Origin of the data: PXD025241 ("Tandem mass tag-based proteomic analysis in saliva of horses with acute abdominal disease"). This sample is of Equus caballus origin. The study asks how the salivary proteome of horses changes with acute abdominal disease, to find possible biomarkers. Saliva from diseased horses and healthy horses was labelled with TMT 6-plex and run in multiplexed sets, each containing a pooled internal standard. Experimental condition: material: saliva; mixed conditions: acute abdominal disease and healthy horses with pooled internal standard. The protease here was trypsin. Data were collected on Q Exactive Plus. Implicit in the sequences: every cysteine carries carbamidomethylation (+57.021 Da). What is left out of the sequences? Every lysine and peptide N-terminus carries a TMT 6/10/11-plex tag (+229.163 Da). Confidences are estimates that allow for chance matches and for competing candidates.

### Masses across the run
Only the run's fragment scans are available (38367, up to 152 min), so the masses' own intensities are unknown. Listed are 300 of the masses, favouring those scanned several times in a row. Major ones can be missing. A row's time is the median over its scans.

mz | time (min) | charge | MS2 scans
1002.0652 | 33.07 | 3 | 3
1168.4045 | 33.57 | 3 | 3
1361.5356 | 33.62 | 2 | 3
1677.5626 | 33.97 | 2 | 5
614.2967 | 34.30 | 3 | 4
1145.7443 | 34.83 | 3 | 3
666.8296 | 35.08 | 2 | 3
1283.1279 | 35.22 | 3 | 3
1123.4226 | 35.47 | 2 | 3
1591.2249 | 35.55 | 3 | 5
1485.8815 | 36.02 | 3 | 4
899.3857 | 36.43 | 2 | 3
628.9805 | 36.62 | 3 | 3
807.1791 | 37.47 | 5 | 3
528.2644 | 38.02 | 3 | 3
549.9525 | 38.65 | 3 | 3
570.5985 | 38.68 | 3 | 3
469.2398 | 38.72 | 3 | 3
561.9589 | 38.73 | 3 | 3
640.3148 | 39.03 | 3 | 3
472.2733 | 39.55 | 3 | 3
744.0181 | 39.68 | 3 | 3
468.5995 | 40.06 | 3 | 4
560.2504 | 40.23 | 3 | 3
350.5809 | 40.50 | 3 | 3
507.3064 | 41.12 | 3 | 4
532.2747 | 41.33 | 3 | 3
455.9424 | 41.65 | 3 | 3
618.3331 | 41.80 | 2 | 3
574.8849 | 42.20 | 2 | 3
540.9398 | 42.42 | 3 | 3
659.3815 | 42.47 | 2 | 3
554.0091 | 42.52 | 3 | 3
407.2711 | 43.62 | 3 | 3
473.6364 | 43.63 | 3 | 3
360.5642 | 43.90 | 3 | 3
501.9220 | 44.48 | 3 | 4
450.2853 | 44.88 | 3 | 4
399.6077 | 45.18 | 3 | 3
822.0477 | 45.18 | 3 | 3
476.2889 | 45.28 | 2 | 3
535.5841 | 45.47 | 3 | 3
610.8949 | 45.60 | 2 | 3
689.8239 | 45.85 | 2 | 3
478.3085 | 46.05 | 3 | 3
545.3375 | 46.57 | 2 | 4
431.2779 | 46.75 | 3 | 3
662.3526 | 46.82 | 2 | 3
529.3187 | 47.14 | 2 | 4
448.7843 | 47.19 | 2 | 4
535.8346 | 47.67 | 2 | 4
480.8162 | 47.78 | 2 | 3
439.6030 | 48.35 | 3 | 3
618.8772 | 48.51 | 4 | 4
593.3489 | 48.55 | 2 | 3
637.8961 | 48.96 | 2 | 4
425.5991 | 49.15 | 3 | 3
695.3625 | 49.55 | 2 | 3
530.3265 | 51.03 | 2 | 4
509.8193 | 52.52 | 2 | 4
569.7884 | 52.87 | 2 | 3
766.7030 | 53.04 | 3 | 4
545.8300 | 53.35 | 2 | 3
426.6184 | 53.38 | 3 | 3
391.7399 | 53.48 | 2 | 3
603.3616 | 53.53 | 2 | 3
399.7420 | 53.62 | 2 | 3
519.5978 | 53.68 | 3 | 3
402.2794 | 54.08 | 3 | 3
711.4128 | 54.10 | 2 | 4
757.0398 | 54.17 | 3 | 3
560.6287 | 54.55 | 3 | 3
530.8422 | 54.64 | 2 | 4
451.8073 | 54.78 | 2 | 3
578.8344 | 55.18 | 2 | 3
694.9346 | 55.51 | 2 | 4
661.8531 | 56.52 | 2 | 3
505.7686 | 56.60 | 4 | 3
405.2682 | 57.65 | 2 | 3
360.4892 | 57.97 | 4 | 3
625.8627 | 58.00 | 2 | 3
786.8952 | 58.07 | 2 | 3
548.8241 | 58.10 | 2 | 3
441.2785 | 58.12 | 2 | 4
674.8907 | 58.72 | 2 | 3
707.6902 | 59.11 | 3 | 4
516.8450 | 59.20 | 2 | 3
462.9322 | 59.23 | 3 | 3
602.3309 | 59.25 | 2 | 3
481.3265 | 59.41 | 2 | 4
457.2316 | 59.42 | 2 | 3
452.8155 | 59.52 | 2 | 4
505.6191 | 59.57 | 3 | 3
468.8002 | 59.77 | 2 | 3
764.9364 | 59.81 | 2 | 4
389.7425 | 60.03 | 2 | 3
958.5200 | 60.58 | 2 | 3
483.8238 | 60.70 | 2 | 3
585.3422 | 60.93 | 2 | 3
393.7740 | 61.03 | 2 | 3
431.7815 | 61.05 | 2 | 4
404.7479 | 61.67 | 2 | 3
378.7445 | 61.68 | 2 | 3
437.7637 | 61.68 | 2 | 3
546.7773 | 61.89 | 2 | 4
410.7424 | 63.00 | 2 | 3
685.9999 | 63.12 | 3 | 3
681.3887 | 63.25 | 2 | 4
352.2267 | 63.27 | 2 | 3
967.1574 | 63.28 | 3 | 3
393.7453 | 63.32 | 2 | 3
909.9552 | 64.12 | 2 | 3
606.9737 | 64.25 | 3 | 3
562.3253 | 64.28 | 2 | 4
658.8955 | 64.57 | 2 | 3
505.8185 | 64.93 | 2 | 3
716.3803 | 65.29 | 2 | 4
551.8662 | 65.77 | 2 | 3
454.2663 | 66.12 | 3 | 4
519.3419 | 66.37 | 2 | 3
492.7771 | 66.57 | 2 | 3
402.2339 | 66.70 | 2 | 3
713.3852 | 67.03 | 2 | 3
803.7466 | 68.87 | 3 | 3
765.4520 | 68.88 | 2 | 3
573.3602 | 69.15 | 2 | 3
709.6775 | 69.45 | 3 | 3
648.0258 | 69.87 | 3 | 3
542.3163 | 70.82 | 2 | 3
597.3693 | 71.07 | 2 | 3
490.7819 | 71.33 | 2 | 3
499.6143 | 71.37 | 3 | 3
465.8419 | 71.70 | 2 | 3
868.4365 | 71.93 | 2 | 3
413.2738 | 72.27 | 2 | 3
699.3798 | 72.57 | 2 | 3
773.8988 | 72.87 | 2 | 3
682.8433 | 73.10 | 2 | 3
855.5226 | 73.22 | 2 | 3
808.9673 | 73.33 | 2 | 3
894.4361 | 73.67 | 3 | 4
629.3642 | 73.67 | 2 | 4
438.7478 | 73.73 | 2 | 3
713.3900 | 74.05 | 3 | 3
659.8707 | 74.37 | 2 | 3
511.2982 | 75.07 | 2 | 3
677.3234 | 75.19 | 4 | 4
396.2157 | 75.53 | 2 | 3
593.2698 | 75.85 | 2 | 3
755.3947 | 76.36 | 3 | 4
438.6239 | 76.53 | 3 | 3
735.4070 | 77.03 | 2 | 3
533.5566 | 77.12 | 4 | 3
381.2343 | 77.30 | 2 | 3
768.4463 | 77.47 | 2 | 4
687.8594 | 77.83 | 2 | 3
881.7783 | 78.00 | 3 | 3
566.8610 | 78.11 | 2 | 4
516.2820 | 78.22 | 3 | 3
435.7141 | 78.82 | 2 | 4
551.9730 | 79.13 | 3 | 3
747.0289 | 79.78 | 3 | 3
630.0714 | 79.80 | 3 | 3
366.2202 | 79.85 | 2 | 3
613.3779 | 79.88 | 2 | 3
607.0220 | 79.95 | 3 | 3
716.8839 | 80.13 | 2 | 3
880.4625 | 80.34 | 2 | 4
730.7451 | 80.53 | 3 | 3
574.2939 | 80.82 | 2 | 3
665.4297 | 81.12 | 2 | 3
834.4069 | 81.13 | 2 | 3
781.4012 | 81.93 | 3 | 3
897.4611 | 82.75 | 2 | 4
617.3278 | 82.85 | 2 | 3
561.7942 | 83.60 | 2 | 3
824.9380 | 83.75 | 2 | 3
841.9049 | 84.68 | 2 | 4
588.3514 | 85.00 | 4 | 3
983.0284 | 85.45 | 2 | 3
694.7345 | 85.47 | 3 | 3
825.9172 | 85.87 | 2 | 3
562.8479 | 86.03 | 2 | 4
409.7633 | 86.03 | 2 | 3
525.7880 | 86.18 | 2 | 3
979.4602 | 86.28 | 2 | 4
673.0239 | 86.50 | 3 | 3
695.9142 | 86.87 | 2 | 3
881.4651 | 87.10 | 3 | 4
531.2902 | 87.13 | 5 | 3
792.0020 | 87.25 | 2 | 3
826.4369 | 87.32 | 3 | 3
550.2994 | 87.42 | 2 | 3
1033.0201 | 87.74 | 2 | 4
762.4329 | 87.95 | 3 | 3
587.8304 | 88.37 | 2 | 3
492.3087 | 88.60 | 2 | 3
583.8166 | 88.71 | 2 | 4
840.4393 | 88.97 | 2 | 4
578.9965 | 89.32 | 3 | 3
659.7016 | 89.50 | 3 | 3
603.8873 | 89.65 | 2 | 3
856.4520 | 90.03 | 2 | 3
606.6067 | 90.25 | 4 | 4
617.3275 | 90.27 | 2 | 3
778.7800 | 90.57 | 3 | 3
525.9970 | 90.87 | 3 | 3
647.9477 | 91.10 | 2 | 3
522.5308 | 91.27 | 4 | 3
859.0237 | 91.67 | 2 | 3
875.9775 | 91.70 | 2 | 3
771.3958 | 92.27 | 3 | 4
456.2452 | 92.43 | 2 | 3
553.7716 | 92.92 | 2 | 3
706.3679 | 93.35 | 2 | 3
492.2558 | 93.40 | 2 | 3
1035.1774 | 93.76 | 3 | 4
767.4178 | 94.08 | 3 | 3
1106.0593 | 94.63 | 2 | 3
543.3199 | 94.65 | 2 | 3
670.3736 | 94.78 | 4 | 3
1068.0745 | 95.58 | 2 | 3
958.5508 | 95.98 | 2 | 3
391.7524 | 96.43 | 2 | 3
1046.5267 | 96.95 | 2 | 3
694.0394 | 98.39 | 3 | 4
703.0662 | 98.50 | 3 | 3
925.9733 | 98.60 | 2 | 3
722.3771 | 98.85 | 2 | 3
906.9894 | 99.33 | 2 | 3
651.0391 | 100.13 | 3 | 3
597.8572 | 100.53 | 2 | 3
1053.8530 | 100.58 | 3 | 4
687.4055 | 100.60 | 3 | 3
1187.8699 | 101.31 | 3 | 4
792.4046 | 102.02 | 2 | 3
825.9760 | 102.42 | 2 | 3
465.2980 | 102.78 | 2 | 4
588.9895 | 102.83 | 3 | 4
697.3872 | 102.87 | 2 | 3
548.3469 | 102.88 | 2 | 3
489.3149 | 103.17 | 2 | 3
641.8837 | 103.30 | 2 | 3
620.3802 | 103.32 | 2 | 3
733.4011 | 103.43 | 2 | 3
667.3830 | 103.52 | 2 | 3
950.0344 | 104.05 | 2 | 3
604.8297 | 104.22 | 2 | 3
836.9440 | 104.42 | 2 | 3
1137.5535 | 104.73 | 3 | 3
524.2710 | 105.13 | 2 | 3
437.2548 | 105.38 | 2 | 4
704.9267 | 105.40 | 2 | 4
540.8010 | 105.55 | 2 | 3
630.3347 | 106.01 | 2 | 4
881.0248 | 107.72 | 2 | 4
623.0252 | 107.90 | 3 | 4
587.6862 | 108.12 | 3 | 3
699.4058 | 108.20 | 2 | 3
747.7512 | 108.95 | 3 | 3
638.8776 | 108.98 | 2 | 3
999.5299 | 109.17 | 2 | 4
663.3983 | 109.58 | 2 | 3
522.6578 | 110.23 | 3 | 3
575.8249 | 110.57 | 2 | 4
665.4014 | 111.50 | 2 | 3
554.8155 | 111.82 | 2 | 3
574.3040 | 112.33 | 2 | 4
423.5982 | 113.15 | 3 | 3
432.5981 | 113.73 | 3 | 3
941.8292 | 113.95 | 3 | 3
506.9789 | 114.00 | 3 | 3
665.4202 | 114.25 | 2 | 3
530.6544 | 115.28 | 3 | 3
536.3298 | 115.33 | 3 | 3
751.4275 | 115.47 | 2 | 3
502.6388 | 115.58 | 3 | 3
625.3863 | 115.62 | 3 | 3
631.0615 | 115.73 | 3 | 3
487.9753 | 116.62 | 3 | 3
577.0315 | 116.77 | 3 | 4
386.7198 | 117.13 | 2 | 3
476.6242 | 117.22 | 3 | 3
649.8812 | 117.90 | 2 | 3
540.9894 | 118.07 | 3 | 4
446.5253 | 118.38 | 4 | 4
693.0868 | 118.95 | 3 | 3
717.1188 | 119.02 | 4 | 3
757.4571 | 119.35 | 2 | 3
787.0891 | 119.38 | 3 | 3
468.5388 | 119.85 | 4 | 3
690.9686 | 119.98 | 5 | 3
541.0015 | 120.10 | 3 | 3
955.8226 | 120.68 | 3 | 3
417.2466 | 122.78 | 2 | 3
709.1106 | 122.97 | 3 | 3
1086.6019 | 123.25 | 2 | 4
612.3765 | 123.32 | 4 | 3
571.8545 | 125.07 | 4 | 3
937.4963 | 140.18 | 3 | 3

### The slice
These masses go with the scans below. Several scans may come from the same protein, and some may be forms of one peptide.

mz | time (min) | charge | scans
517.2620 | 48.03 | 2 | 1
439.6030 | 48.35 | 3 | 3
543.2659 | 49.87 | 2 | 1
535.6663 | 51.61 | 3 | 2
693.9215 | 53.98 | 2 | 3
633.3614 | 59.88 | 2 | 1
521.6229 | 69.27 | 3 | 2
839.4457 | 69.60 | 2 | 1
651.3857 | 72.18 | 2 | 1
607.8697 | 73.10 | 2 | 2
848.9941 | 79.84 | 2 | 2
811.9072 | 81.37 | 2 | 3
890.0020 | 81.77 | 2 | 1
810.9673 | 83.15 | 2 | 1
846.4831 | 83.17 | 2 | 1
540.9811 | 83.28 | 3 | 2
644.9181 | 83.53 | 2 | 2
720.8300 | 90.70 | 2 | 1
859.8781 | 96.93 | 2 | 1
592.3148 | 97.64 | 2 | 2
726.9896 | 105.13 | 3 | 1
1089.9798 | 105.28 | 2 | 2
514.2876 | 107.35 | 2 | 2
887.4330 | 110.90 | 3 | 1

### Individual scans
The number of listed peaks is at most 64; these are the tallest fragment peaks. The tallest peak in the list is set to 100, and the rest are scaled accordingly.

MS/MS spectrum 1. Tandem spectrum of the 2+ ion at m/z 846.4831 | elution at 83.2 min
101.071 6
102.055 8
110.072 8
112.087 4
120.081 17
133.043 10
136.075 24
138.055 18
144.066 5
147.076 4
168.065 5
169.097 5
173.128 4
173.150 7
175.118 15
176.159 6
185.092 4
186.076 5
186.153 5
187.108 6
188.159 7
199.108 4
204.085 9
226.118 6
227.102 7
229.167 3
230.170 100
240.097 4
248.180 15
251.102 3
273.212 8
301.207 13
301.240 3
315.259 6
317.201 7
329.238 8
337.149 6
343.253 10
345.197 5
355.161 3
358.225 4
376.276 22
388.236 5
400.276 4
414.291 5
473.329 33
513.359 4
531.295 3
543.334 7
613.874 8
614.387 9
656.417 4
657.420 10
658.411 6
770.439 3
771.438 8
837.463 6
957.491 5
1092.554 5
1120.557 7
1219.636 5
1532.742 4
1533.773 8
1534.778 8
Best candidate: ALELDEGYVPK (confidence 0.99)
From: Albumin (ALB, P35747)
Assigned peaks: 102.055 [E immonium], 136.075 [Y immonium], 230.170 [intact tag], 273.212 [a(1)], 301.207 [b(1)], 376.276 [y(1)], 388.236 [y(5)-NH3 2+], 414.291 [b(2)], 473.329 [y(2)], 543.334 [b(3)], 656.417 [b(4)], 771.438 [b(5)], 1120.557 [b(8)], 1219.636 [b(9)]

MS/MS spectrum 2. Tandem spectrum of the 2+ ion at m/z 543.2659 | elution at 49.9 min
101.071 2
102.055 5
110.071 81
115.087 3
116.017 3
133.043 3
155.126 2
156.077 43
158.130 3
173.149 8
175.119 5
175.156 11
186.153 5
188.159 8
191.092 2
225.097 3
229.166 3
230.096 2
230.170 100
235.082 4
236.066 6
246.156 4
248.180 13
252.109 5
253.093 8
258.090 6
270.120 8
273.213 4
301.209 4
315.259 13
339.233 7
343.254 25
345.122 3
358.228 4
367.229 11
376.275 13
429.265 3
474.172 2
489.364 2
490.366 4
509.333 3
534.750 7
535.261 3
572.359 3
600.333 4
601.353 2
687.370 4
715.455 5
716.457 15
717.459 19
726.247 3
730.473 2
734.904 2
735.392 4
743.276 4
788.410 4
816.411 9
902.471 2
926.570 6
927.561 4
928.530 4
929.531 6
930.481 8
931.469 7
Best candidate: LPCSENH (confidence 0.95)
From: Albumin (ALB, P35747)
Assigned peaks: 102.055 [E immonium], 110.071 [H immonium], 133.043 [C(cam) immonium], 156.077 [y(1)], 230.170 [intact tag], 252.109 [y(2)-H2O], 253.093 [y(2)-NH3], 270.120 [y(2)], 315.259 [a(1)], 343.254 [b(1)], 345.122 [internal-PCS], 534.750 [precursor-NH3 2+], 600.333 [b(3)], 687.370 [b(4)], 726.247 [y(6)-NH3], 743.276 [y(6)], 816.411 [b(5)]

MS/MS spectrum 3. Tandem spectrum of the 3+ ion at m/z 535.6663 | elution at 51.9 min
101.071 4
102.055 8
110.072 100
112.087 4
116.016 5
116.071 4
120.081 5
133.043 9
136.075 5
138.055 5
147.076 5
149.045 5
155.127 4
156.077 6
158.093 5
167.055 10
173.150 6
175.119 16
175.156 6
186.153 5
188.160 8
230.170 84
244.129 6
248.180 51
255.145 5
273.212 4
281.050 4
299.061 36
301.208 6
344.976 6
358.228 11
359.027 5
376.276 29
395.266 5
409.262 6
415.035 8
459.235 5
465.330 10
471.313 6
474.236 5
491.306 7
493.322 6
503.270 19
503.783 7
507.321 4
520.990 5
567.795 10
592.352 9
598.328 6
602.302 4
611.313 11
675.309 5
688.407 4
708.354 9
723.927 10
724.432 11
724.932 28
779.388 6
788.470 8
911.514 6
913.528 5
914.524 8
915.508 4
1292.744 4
Best candidate: unknown

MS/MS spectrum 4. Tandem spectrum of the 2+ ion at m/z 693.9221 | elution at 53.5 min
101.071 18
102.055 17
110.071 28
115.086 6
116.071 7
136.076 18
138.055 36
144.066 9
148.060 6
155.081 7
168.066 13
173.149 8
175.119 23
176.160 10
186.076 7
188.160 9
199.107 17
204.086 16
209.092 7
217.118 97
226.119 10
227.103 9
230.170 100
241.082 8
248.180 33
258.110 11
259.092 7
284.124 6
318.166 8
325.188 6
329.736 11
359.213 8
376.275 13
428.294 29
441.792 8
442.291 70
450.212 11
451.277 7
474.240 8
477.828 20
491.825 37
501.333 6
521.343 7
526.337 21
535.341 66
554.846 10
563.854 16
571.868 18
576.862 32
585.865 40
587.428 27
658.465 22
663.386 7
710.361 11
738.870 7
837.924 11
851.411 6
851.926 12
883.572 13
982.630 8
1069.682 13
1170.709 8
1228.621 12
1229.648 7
Best candidate: KAPQVSTPT (confidence 0.99)
From: Albumin (ALB, P35747)
Assigned peaks: 101.071 [Q immonium], 102.055 [y(1)-H2O], 199.107 [y(2)-H2O], 217.118 [y(2)], 226.119 [internal-PQ], 230.170 [intact tag], 318.166 [y(3)], 325.188 [internal-PQV], 442.291 [b(4) 2+], 491.825 [b(5) 2+], 526.337 [b(6)-H2O 2+], 535.341 [b(6) 2+], 576.862 [b(7)-H2O 2+], 585.865 [b(7) 2+], 587.428 [b(1)], 658.465 [b(2)], 883.572 [b(4)], 1069.682 [b(6)]

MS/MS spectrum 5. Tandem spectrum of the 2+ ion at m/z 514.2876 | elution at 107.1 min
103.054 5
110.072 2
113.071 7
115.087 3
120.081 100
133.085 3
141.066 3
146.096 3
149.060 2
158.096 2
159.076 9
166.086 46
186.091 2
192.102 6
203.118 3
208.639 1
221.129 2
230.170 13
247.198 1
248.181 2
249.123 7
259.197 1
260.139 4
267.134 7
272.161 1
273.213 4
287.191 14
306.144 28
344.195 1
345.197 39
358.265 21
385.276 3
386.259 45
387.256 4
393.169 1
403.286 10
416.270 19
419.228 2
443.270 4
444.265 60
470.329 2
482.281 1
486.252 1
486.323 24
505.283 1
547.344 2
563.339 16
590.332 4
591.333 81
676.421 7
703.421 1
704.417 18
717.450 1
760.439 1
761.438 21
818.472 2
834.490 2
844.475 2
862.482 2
Best candidate: DVFLGTF (confidence 0.99)
From: Albumin (ALB, P35747)
Assigned peaks: 120.081 [F immonium], 141.066 [internal-GT-H2O], 159.076 [internal-GT], 166.086 [y(1)], 230.170 [intact tag], 249.123 [y(2)-H2O], 267.134 [y(2)], 272.161 [internal-LGT], 306.144 [y(3)-H2O], 345.197 [b(1)], 416.270 [a(2)], 419.228 [y(4)-H2O], 444.265 [b(2)], 505.283 [precursor-H2O 2+], 563.339 [a(3)], 591.333 [b(3)], 676.421 [a(4)], 704.417 [b(4)], 761.438 [b(5)], 834.490 [a(6)], 844.475 [b(6)-H2O], 862.482 [b(6)]

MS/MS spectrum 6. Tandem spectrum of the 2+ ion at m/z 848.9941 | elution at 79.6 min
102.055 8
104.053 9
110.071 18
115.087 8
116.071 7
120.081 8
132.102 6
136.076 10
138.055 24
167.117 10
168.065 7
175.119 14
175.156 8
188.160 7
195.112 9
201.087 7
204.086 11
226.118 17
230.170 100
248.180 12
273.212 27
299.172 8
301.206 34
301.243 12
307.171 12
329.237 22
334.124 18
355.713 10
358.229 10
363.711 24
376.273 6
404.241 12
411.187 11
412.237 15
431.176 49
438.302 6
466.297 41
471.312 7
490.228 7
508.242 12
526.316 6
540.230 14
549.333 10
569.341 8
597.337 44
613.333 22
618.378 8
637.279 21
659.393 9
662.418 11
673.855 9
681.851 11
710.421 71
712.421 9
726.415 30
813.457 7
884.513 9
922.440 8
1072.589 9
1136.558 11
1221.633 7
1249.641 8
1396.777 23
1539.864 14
Best candidate: APQVSTPTLVEIGR (confidence 0.90)
From: Albumin (ALB, P35747)
Assigned peaks: 102.055 [E immonium], 175.119 [y(1)], 230.170 [intact tag], 273.212 [a(1)], 301.206 [b(1)], 526.316 [b(3)], 712.421 [b(5)], 813.457 [b(6)], 884.513 [y(8)], 1072.589 [y(10)], 1396.777 [y(13)]

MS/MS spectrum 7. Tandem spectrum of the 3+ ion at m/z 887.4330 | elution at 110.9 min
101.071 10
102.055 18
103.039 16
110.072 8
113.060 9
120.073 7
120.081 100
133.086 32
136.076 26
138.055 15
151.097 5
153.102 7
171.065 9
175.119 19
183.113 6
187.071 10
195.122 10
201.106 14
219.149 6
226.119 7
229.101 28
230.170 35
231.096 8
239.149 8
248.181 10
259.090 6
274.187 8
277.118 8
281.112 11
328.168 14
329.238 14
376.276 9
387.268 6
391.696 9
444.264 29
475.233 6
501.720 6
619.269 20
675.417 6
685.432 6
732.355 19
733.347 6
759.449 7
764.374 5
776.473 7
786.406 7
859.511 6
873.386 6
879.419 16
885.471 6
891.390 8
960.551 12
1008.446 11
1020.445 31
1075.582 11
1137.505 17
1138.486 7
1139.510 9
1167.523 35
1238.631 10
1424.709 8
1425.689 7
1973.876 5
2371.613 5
Best candidate: NCDLFEEVGEYDFQNALIVR (confidence 0.99)
From: Albumin (ALB, P35747)
Assigned peaks: 101.071 [Q immonium], 102.055 [E immonium], 120.081 [F immonium], 136.076 [Y immonium], 175.119 [y(1)], 230.170 [intact tag], 274.187 [y(2)], 387.268 [y(3)], 619.269 [b(3)], 685.432 [y(6)], 732.355 [b(4)], 879.419 [b(5)], 960.551 [y(8)], 1008.446 [b(6)], 1075.582 [y(9)], 1137.505 [b(7)], 1238.631 [y(10)], 1424.709 [y(12)]

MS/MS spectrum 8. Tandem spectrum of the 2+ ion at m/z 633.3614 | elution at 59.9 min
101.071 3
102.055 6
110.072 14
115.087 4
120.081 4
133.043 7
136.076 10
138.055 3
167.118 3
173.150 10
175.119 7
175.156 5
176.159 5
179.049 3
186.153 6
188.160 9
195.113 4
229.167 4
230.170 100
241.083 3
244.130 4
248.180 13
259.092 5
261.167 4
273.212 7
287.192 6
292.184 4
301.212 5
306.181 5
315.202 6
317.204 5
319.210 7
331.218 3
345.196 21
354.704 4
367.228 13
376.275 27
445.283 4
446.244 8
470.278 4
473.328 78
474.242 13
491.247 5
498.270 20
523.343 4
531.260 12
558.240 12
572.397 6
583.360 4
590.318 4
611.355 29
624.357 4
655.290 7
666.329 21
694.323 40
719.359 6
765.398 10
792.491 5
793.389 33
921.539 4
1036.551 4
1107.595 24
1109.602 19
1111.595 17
Against scan 1, the neutral mass is about 426.24 Da lighter. The peaks in common include that scan's y(1) and y(2). Moved by the same mass: that scan's b(5) to 345.196 (b(1) here), b(8) to 694.323 (b(4) here), b(9) to 793.389 (b(5) here).
Best candidate: DEGYVPK (confidence 0.99)
From: Albumin (ALB, P35747)
Assigned peaks: 102.055 [E immonium], 136.076 [Y immonium], 230.170 [intact tag], 317.204 [a(1)], 345.196 [b(1)], 376.275 [y(1)], 446.244 [a(2)], 473.328 [y(2)], 474.242 [b(2)], 531.260 [b(3)], 572.397 [y(3)], 624.357 [precursor-H2O 2+], 666.329 [a(4)], 694.323 [b(4)], 765.398 [a(5)], 793.389 [b(5)]

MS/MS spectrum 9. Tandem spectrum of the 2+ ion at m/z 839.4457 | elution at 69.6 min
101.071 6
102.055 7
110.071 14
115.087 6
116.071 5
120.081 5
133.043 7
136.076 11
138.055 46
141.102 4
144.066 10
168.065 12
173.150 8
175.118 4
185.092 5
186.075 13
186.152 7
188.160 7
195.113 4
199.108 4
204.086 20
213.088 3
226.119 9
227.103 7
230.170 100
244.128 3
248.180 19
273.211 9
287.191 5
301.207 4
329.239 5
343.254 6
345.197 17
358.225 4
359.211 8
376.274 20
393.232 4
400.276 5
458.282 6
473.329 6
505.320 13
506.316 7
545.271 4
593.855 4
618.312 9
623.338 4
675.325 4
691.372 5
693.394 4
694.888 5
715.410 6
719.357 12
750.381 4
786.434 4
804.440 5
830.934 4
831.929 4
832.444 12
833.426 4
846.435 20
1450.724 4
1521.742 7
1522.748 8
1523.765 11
Best candidate: DICTLPEDEK (confidence 0.99)
From: Albumin (ALB, P35747)
Assigned peaks: 102.055 [E immonium], 133.043 [C(cam) immonium], 230.170 [intact tag], 345.197 [b(1)], 376.274 [y(1)], 458.282 [b(2)], 505.320 [y(2)], 618.312 [b(3)], 719.357 [b(4)], 830.934 [precursor-NH3 2+], 832.444 [b(5)], 846.435 [y(5)]

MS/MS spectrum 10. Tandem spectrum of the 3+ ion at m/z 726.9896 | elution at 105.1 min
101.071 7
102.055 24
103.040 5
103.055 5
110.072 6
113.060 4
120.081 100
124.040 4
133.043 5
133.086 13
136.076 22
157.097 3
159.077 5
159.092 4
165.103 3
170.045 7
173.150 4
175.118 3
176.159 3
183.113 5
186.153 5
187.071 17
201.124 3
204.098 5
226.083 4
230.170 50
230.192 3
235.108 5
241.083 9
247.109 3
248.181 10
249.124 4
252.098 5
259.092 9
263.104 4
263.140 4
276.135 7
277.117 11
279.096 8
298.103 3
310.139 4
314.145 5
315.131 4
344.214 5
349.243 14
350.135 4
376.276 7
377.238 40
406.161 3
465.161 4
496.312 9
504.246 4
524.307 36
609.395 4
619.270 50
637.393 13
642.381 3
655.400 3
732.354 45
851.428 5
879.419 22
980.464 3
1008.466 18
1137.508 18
Compared with scan 7, this peptide measures about 481.33 Da lighter. Recurring here: scan 7's b(3), b(4), b(5), b(6) and b(7). Moved by the same mass: scan 7's y(6) to 204.098 (y(2) here).
Best candidate: NCDLFEEVGEYDFQNA (confidence 0.99)
From: Albumin (ALB, P35747)
Assigned peaks: 101.071 [Q immonium], 102.055 [E immonium], 120.081 [F immonium], 133.043 [C(cam) immonium], 136.076 [Y immonium], 157.097 [internal-VG], 187.071 [y(2)-NH3], 204.098 [y(2)], 230.170 [intact tag], 235.108 [internal-DF-CO], 241.083 [internal-EE-H2O], 249.124 [internal-FE-CO], 259.092 [internal-EE], 263.104 [internal-DF], 276.135 [internal-FQ], 277.117 [internal-FE], 279.096 [internal-YD], 314.145 [y(3)-H2O], 315.131 [y(3)-NH3], 344.214 [b(1)], 350.135 [internal-GEY], 406.161 [internal-FEE], 465.161 [internal-GEYD], 504.246 [b(2)], 619.270 [b(3)], 732.354 [b(4)], 851.428 [a(5)], 879.419 [b(5)], 980.464 [a(6)], 1008.466 [b(6)], 1137.508 [b(7)]

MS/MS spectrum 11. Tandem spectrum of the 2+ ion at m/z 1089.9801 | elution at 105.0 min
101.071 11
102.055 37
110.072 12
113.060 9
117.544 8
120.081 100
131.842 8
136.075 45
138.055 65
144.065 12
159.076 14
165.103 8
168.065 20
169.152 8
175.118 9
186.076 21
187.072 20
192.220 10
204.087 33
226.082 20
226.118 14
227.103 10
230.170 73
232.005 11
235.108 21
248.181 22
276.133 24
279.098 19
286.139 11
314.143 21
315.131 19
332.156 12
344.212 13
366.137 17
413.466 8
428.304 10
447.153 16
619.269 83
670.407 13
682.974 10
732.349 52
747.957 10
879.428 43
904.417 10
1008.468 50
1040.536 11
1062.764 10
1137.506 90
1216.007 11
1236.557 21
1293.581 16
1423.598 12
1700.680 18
Same neutral mass as scan 10, in a different charge state and at about the same time. Recurring here: scan 10's b(1), b(3), b(4), b(5), b(6) and b(7).
Best candidate: NCDLFEEVGEYDFQNA (confidence 0.99)
From: Albumin (ALB, P35747)
Assigned peaks: 101.071 [Q immonium], 102.055 [E immonium], 120.081 [F immonium], 136.075 [Y immonium], 187.072 [y(2)-NH3], 230.170 [intact tag], 276.133 [internal-FQ], 279.098 [internal-YD], 286.139 [internal-EVG], 314.143 [y(3)-H2O], 315.131 [y(3)-NH3], 332.156 [y(3)], 344.212 [b(1)], 619.269 [b(3)], 732.349 [b(4)], 879.428 [b(5)], 1008.468 [b(6)], 1137.506 [b(7)], 1236.557 [b(8)], 1293.581 [b(9)]

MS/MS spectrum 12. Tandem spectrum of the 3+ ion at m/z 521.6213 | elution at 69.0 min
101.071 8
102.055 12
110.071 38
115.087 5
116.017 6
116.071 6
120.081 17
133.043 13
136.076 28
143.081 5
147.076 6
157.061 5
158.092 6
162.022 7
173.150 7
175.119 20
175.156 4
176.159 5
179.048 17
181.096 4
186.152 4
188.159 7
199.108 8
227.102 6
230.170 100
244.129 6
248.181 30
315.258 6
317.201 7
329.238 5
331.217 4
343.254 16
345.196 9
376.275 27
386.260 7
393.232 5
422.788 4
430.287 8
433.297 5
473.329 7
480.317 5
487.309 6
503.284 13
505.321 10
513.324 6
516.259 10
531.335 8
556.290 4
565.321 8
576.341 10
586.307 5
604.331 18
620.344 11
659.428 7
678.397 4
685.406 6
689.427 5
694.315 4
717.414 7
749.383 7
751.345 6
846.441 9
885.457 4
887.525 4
Against scan 9, this peptide measures about 115.03 Da lighter. The peaks in common include that scan's y(1), y(2) and y(5). Shifted by that mass: that scan's b(2) to 343.254 (b(1) here), b(3) to 503.284 (b(2) here), b(4) to 604.331 (b(3) here), b(5) to 717.414 (b(4) here).
Best candidate: ICTLPEDEK (confidence 0.99)
From: Albumin (ALB, P35747)
Assigned peaks: 102.055 [E immonium], 133.043 [C(cam) immonium], 230.170 [intact tag], 315.258 [a(1)], 343.254 [b(1)], 376.275 [y(1)], 487.309 [y(2)-H2O], 503.284 [b(2)], 505.321 [y(2)], 576.341 [a(3)], 604.331 [b(3)], 620.344 [y(3)], 717.414 [b(4)], 749.383 [y(4)], 846.441 [y(5)]

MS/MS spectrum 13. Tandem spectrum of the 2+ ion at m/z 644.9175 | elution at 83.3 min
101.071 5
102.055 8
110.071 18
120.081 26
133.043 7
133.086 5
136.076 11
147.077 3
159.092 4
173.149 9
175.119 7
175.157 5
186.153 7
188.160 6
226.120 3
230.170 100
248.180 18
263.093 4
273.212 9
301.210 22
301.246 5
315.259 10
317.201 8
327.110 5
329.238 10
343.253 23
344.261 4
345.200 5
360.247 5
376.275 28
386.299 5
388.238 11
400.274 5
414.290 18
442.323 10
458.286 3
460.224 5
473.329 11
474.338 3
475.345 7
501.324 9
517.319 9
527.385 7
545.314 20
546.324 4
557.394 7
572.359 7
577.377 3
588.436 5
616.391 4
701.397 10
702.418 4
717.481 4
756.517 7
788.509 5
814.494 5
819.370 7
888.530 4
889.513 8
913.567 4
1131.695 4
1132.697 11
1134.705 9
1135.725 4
Best candidate: SALAELVK (confidence 0.99)
From: Albumin (ALB, P35747)
Assigned peaks: 102.055 [E immonium], 230.170 [intact tag], 317.201 [b(1)], 360.247 [a(2)], 376.275 [y(1)], 388.238 [b(2)], 473.329 [a(3)], 475.345 [y(2)], 501.324 [b(3)], 572.359 [b(4)], 588.436 [y(3)], 701.397 [b(5)], 717.481 [y(4)], 788.509 [y(5)], 814.494 [b(6)], 913.567 [b(7)]

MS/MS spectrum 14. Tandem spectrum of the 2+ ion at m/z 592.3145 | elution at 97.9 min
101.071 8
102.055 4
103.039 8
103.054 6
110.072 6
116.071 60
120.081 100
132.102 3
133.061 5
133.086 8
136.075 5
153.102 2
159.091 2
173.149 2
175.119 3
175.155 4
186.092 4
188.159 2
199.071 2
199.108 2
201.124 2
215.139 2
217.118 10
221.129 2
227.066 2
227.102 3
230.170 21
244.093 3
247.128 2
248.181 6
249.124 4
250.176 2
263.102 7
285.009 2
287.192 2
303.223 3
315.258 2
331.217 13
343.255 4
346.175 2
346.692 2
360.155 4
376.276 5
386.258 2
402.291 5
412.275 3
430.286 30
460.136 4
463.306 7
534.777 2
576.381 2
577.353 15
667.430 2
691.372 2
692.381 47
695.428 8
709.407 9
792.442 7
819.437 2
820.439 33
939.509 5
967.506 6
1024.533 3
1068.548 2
Best candidate: TVFDQFTP (confidence 0.99)
From: Albumin (ALB, P35747)
Assigned peaks: 101.071 [Q immonium], 116.071 [y(1)], 120.081 [F immonium], 199.108 [y(2)-H2O], 217.118 [y(2)], 221.129 [internal-FT-CO], 230.170 [intact tag], 244.093 [internal-DQ], 249.124 [internal-FT], 263.102 [internal-FD], 303.223 [a(1)], 331.217 [b(1)], 346.175 [y(3)-H2O], 402.291 [a(2)], 412.275 [b(2)-H2O], 430.286 [b(2)], 577.353 [b(3)], 692.381 [b(4)], 792.442 [a(5)], 820.439 [b(5)], 939.509 [a(6)], 967.506 [b(6)], 1068.548 [b(7)]

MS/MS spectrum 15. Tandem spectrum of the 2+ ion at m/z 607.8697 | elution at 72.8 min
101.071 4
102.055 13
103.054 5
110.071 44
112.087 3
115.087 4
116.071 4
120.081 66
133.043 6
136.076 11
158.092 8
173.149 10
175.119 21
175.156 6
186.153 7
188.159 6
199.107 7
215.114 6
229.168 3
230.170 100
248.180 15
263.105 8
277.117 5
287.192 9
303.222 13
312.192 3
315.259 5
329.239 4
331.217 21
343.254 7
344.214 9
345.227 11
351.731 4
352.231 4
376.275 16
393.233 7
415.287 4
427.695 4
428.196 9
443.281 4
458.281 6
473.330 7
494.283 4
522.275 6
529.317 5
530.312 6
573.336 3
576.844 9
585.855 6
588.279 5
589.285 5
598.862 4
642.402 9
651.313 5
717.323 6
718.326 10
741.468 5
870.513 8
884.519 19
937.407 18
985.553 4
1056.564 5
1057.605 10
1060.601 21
Against scan 6, the neutral mass is about 482.25 Da lighter. The peaks in common include that scan's y(1) and y(8). Moved by the same mass: scan 6's b(6) to 331.217 (b(1) here).
Best candidate: TPTLVEIGR (confidence 0.99)
From: Albumin (ALB, P35747)
Assigned peaks: 102.055 [E immonium], 112.087 [R-NH3 immonium], 158.092 [y(1)-NH3], 175.119 [y(1)], 215.114 [y(2)-NH3], 230.170 [intact tag], 303.222 [a(1)], 331.217 [b(1)], 345.227 [y(3)], 529.317 [b(3)], 573.336 [y(5)], 598.862 [precursor-H2O 2+], 642.402 [b(4)], 741.468 [b(5)], 870.513 [b(6)], 884.519 [y(8)]

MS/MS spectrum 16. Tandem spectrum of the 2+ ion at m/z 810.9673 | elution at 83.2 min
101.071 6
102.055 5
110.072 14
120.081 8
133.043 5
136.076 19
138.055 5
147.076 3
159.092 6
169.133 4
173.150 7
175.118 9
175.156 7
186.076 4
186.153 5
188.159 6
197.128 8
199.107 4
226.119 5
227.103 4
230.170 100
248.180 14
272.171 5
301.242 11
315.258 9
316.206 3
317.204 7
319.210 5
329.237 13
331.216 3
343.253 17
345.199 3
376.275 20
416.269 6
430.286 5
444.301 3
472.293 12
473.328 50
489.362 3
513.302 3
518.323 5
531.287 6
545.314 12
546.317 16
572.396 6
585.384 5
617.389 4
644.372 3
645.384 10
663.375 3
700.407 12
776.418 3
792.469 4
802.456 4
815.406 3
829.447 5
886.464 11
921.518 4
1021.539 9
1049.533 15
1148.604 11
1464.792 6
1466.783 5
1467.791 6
Relative to scan 1, the neutral mass is about 71.03 Da lighter. Shared peaks include scan 1's y(1) and y(2). Shifted by that mass: scan 1's b(2) to 343.253 (b(1) here), b(3) to 472.293 (b(2) here), b(4) to 585.384 (b(3) here), b(5) to 700.407 (b(4) here), b(8) to 1049.533 (b(7) here).
Best candidate: LELDEGYVPK (confidence 0.99)
From: Albumin (ALB, P35747)
Assigned peaks: 102.055 [E immonium], 136.076 [Y immonium], 230.170 [intact tag], 315.258 [a(1)], 343.253 [b(1)], 376.275 [y(1)], 444.301 [a(2)], 472.293 [b(2)], 473.328 [y(2)], 572.396 [y(3)], 585.384 [b(3)], 700.407 [b(4)], 792.469 [y(5)], 802.456 [precursor-NH3 2+], 829.447 [b(5)], 886.464 [b(6)], 921.518 [y(6)], 1021.539 [a(7)], 1049.533 [b(7)], 1148.604 [b(8)]

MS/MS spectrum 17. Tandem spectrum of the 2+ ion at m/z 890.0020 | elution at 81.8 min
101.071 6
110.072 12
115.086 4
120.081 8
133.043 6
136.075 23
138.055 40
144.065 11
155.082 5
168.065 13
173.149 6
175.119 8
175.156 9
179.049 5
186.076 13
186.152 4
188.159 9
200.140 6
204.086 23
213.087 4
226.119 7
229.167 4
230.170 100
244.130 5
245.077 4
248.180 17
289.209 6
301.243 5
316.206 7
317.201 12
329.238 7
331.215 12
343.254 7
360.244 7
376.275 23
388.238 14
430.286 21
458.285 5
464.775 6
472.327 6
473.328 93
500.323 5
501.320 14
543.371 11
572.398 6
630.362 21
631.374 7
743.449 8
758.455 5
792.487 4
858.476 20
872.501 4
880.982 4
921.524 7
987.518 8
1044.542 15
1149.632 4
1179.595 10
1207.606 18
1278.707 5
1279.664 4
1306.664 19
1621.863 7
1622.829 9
Relative to scan 1, this peptide measures about 87.04 Da heavier. The peaks in common include scan 1's y(1) and y(2). Moved by the same mass: that scan's b(1) to 388.238 (b(2) here), b(2) to 501.320 (b(3) here), b(3) to 630.362 (b(4) here), b(4) to 743.449 (b(5) here), b(5) to 858.476 (b(6) here).
Best candidate: SALELDEGYVPK (confidence 0.99)
From: Albumin (ALB, P35747)
Assigned peaks: 136.075 [Y immonium], 230.170 [intact tag], 245.077 [internal-DE], 289.209 [a(1)], 317.201 [b(1)], 360.244 [a(2)], 376.275 [y(1)], 388.238 [b(2)], 473.328 [y(2)], 501.320 [b(3)], 572.398 [y(3)], 630.362 [b(4)], 743.449 [b(5)], 792.487 [y(5)], 858.476 [b(6)], 880.982 [precursor-H2O 2+], 921.524 [y(6)], 987.518 [b(7)], 1044.542 [b(8)], 1149.632 [y(8)], 1207.606 [b(9)], 1306.664 [b(10)]

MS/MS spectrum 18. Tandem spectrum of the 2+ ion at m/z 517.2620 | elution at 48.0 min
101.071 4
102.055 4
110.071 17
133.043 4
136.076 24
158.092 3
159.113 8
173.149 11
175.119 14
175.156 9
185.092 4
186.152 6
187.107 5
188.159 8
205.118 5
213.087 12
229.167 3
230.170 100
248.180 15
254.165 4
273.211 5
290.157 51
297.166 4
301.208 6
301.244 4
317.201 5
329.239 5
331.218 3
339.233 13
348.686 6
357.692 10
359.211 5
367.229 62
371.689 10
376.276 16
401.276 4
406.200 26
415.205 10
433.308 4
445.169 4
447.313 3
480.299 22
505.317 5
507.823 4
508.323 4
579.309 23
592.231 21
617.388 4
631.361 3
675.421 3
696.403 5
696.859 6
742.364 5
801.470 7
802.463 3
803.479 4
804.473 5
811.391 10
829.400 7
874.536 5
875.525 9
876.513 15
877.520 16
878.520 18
Best candidate: HPDYSVS (confidence 0.80)
From: Albumin (ALB, P35747), if the peptide is right
Assigned peaks: 110.071 [H immonium], 136.076 [Y immonium], 187.107 [y(2)-H2O], 205.118 [y(2)], 230.170 [intact tag], 339.233 [a(1)], 367.229 [b(1)], 371.689 [b(4) 2+], 406.200 [b(5)-H2O 2+], 415.205 [b(5) 2+], 579.309 [b(3)], 742.364 [b(4)], 811.391 [b(5)-H2O], 829.400 [b(5)]

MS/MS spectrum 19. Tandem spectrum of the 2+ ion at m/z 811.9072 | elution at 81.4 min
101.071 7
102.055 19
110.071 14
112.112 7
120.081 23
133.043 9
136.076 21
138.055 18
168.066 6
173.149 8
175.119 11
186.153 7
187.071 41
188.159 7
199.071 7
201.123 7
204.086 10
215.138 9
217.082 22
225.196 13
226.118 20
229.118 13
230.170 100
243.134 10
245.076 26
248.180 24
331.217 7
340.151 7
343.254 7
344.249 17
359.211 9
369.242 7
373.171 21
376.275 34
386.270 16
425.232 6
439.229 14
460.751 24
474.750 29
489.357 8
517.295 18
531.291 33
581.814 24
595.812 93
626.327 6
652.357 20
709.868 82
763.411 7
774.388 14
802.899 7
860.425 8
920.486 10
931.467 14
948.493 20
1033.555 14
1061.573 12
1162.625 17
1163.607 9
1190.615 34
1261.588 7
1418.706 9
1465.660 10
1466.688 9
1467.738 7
Best candidate: RPCFSALELDEG (confidence 0.99)
From: Albumin (ALB, P35747)
Assigned peaks: 102.055 [E immonium], 120.081 [F immonium], 133.043 [C(cam) immonium], 187.071 [y(2)-H2O], 201.123 [internal-LD-CO], 215.138 [internal-LE-CO], 217.082 [internal-DE-CO], 229.118 [internal-LD], 230.170 [intact tag], 243.134 [internal-LE], 245.076 [internal-DE], 386.270 [b(1)], 474.750 [b(6) 2+], 531.291 [b(7) 2+], 595.812 [b(8) 2+], 626.327 [b(3)-NH3], 652.357 [b(9) 2+], 709.868 [b(10) 2+], 774.388 [b(11) 2+], 802.899 [precursor-H2O 2+], 860.425 [b(5)-NH3], 931.467 [b(6)-NH3], 948.493 [b(6)], 1061.573 [b(7)], 1162.625 [a(8)], 1190.615 [b(8)]

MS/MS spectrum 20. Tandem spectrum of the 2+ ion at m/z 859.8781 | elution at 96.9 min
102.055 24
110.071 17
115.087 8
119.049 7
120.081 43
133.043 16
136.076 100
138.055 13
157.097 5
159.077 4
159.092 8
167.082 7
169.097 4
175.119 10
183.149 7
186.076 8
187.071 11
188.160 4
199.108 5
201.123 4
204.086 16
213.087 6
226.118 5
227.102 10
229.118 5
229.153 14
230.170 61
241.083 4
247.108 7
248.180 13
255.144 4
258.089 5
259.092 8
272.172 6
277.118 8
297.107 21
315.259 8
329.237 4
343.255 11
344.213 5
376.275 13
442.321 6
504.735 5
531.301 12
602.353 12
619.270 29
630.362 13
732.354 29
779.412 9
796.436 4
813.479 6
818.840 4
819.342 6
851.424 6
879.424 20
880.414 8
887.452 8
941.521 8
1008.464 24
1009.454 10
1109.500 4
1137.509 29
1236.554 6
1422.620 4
Against scan 11, the neutral mass is about 460.20 Da lighter. Shared peaks include scan 11's b(1), b(3), b(4), b(5), b(6) and b(7).
Best candidate: NCDLFEEVGEYD (confidence 0.99)
From: Albumin (ALB, P35747)
Assigned peaks: 102.055 [E immonium], 120.081 [F immonium], 133.043 [C(cam) immonium], 136.076 [Y immonium], 230.170 [intact tag], 297.107 [y(2)], 344.213 [b(1)], 619.270 [b(3)], 732.354 [b(4)], 851.424 [a(5)], 879.424 [b(5)], 1008.464 [b(6)], 1137.509 [b(7)], 1422.620 [b(10)]

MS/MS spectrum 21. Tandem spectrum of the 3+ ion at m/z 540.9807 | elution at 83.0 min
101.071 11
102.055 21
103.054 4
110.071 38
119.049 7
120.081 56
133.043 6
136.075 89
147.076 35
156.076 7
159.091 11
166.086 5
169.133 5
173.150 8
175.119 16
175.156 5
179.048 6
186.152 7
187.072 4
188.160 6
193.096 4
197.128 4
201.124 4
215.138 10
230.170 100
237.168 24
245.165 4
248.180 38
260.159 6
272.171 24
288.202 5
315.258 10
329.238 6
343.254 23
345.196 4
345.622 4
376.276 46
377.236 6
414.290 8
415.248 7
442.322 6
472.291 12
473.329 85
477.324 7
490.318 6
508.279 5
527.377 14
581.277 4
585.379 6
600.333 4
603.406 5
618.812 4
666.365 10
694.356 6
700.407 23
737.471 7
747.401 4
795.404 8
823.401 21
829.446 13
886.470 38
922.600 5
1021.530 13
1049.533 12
Same neutral mass as scan 16, in a different charge state and at about the same time. The peaks in common include scan 16's b(2), b(3), b(4), b(5), b(6), b(7), y(1) and y(2).
Best candidate: LELDEGYVPK (confidence 0.99)
From: Albumin (ALB, P35747)
Assigned peaks: 102.055 [E immonium], 136.075 [Y immonium], 230.170 [intact tag], 237.168 [y(2) 2+], 315.258 [a(1)], 343.254 [b(1)], 376.276 [y(1)], 472.291 [b(2)], 473.329 [y(2)], 585.379 [b(3)], 700.407 [b(4)], 829.446 [b(5)], 886.470 [b(6)], 1049.533 [b(7)]

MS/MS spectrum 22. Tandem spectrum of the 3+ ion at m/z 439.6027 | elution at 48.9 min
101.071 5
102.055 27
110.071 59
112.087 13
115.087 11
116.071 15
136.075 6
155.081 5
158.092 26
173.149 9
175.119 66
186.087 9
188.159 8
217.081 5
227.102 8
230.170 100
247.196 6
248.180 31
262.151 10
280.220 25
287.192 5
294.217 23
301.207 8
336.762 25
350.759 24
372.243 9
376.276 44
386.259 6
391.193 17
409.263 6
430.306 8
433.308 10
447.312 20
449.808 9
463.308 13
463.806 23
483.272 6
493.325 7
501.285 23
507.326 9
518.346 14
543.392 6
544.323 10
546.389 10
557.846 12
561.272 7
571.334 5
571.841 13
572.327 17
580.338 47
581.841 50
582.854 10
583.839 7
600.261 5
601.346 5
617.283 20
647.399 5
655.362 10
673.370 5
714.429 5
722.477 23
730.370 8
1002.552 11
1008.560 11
Best candidate: KLPESER (confidence 0.95)
From: Albumin (ALB, P35747)
Assigned peaks: 102.055 [E immonium], 112.087 [R-NH3 immonium], 158.092 [y(1)-NH3], 175.119 [y(1)], 230.170 [intact tag], 294.217 [b(1) 2+], 350.759 [b(2) 2+], 391.193 [y(3)], 463.806 [b(4) 2+], 507.326 [b(5) 2+], 571.841 [b(6) 2+], 600.261 [y(5)-NH3], 617.283 [y(5)], 730.370 [y(6)]

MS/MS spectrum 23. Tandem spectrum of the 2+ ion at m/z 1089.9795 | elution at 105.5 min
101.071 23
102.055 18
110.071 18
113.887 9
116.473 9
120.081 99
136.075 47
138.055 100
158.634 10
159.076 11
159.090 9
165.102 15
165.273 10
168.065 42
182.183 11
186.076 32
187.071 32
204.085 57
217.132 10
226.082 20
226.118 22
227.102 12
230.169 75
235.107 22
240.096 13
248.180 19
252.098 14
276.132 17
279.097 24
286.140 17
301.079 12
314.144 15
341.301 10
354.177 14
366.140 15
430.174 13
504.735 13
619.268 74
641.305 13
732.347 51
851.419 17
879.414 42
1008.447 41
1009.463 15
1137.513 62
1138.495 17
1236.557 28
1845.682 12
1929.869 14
The same precursor as scan 11. Recurring here: scan 11's b(3), b(4), b(5), b(6), b(7) and b(8).
Best candidate: NCDLFEEVGEYDFQNA (confidence 0.85)
From: Albumin (ALB, P35747)
Assigned peaks: 101.071 [Q immonium], 102.055 [E immonium], 120.081 [F immonium], 136.075 [Y immonium], 187.071 [y(2)-NH3], 230.169 [intact tag], 314.144 [y(3)-H2O], 619.268 [b(3)], 732.347 [b(4)], 851.419 [a(5)], 879.414 [b(5)], 1008.447 [b(6)], 1137.513 [b(7)], 1236.557 [b(8)]

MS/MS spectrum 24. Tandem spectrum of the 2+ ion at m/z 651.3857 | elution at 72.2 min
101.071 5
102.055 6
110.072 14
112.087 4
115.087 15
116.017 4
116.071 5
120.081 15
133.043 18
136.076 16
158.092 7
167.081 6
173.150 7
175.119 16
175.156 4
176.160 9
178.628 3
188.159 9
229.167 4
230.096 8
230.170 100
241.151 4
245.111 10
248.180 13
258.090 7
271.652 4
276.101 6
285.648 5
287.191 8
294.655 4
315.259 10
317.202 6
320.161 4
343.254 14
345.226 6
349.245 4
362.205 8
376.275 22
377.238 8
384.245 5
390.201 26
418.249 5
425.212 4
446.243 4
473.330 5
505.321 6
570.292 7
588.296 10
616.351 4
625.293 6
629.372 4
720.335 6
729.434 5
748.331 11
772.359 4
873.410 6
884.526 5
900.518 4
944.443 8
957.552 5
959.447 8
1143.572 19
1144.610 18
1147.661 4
Compared with scan 15, the neutral mass is about 87.03 Da heavier. The peaks in common include scan 15's y(1), y(3) and y(8). Moved by the same mass: that scan's b(1) to 418.249 (b(2) here), b(3) to 616.351 (b(4) here), b(4) to 729.434 (b(5) here), b(6) to 957.552 (b(7) here).
Best candidate: STPTLVEIGR (confidence 0.75)
From: Albumin (ALB, P35747), if the peptide is right
Assigned peaks: 102.055 [E immonium], 112.087 [R-NH3 immonium], 158.092 [y(1)-NH3], 175.119 [y(1)], 230.170 [intact tag], 317.202 [b(1)], 345.226 [y(3)], 418.249 [b(2)], 616.351 [b(4)], 729.434 [b(5)], 884.526 [y(8)], 957.552 [b(7)]

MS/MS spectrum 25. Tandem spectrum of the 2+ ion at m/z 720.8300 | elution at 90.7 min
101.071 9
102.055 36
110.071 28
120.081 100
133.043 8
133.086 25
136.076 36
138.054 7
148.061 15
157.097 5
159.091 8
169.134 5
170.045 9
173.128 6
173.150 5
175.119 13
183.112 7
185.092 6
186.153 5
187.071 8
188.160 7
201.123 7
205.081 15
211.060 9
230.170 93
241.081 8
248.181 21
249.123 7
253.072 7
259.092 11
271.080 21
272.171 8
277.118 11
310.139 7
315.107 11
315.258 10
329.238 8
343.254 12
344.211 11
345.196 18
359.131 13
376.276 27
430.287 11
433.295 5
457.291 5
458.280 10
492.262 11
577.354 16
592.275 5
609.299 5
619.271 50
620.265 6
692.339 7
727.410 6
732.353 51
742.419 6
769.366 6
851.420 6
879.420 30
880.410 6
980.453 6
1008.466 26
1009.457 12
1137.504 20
Compared with scan 20, the neutral mass is about 278.10 Da lighter. Recurring here: that scan's b(1), b(3), b(4), b(5), b(6) and b(7).
Best candidate: NCDLFEEVGE (confidence 0.99)
From: Albumin (ALB, P35747)
Assigned peaks: 102.055 [E immonium], 120.081 [F immonium], 133.043 [C(cam) immonium], 148.061 [y(1)], 187.071 [y(2)-H2O], 205.081 [y(2)], 230.170 [intact tag], 344.211 [b(1)], 619.271 [b(3)], 732.353 [b(4)], 851.420 [a(5)], 879.420 [b(5)], 1008.466 [b(6)], 1137.504 [b(7)]

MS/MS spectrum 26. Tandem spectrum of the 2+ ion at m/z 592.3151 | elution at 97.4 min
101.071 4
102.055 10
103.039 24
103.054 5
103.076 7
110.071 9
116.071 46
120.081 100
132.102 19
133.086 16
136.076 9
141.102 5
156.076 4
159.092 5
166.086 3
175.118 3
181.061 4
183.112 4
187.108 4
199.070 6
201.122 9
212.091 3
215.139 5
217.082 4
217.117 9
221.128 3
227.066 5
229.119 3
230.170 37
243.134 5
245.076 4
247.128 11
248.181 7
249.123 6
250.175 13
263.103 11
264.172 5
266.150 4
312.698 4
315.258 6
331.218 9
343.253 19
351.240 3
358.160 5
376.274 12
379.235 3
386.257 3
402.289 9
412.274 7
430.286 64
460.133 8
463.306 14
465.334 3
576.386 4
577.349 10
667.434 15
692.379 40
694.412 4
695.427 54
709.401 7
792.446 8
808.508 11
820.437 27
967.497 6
Same precursor as scan 14. Recurring here: scan 14's b(1), b(2), b(3), b(4), b(5), b(6), y(1) and y(2).
Best candidate: TVFDQFTP (confidence 0.99)
From: Albumin (ALB, P35747)
Assigned peaks: 101.071 [Q immonium], 116.071 [y(1)], 120.081 [F immonium], 217.117 [y(2)], 221.128 [internal-FT-CO], 230.170 [intact tag], 249.123 [internal-FT], 263.103 [internal-FD], 331.218 [b(1)], 402.289 [a(2)], 412.274 [b(2)-H2O], 430.286 [b(2)], 577.349 [b(3)], 692.379 [b(4)], 792.446 [a(5)], 820.437 [b(5)], 967.497 [b(6)]

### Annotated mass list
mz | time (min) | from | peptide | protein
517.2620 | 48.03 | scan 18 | HPDYSVS (uncertain) | ALB, if the peptide is right
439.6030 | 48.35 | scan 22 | KLPESER | ALB
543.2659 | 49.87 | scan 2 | LPCSENH | ALB
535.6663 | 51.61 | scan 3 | unknown | -
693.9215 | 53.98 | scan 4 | KAPQVSTPT | ALB
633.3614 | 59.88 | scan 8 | DEGYVPK | ALB
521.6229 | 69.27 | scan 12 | ICTLPEDEK | ALB
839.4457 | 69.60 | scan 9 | DICTLPEDEK | ALB
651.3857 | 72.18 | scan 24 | STPTLVEIGR (uncertain) | ALB, if the peptide is right
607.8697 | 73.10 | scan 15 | TPTLVEIGR | ALB
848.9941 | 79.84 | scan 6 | APQVSTPTLVEIGR | ALB
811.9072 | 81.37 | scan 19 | RPCFSALELDEG | ALB
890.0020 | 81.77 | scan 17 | SALELDEGYVPK | ALB
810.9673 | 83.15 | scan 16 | LELDEGYVPK | ALB
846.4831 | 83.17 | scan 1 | ALELDEGYVPK | ALB
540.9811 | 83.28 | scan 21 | LELDEGYVPK | ALB
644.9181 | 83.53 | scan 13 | SALAELVK | ALB
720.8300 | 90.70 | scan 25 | NCDLFEEVGE | ALB
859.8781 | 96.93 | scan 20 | NCDLFEEVGEYD | ALB
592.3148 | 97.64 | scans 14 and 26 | TVFDQFTP | ALB
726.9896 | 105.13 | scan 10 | NCDLFEEVGEYDFQNA | ALB
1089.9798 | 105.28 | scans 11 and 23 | NCDLFEEVGEYDFQNA | ALB
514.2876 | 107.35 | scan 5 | DVFLGTF | ALB
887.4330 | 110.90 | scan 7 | NCDLFEEVGEYDFQNALIVR | ALB

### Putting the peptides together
- Scans 1, 2, 4, 5, 6, 7, 8, 9, 10, 11, 12, 13, 14, 15, 16, 17, 19, 20, 21, 22, 23, 25 and 26: 19 peptides of Albumin (ALB, P35747). These scans cover residues 347-353, 395-402, 414-433, 437-451, 462-475, 508-523, 535-544 and 550-557 of its 607 residues. Scans 18 and 24 may belong here too.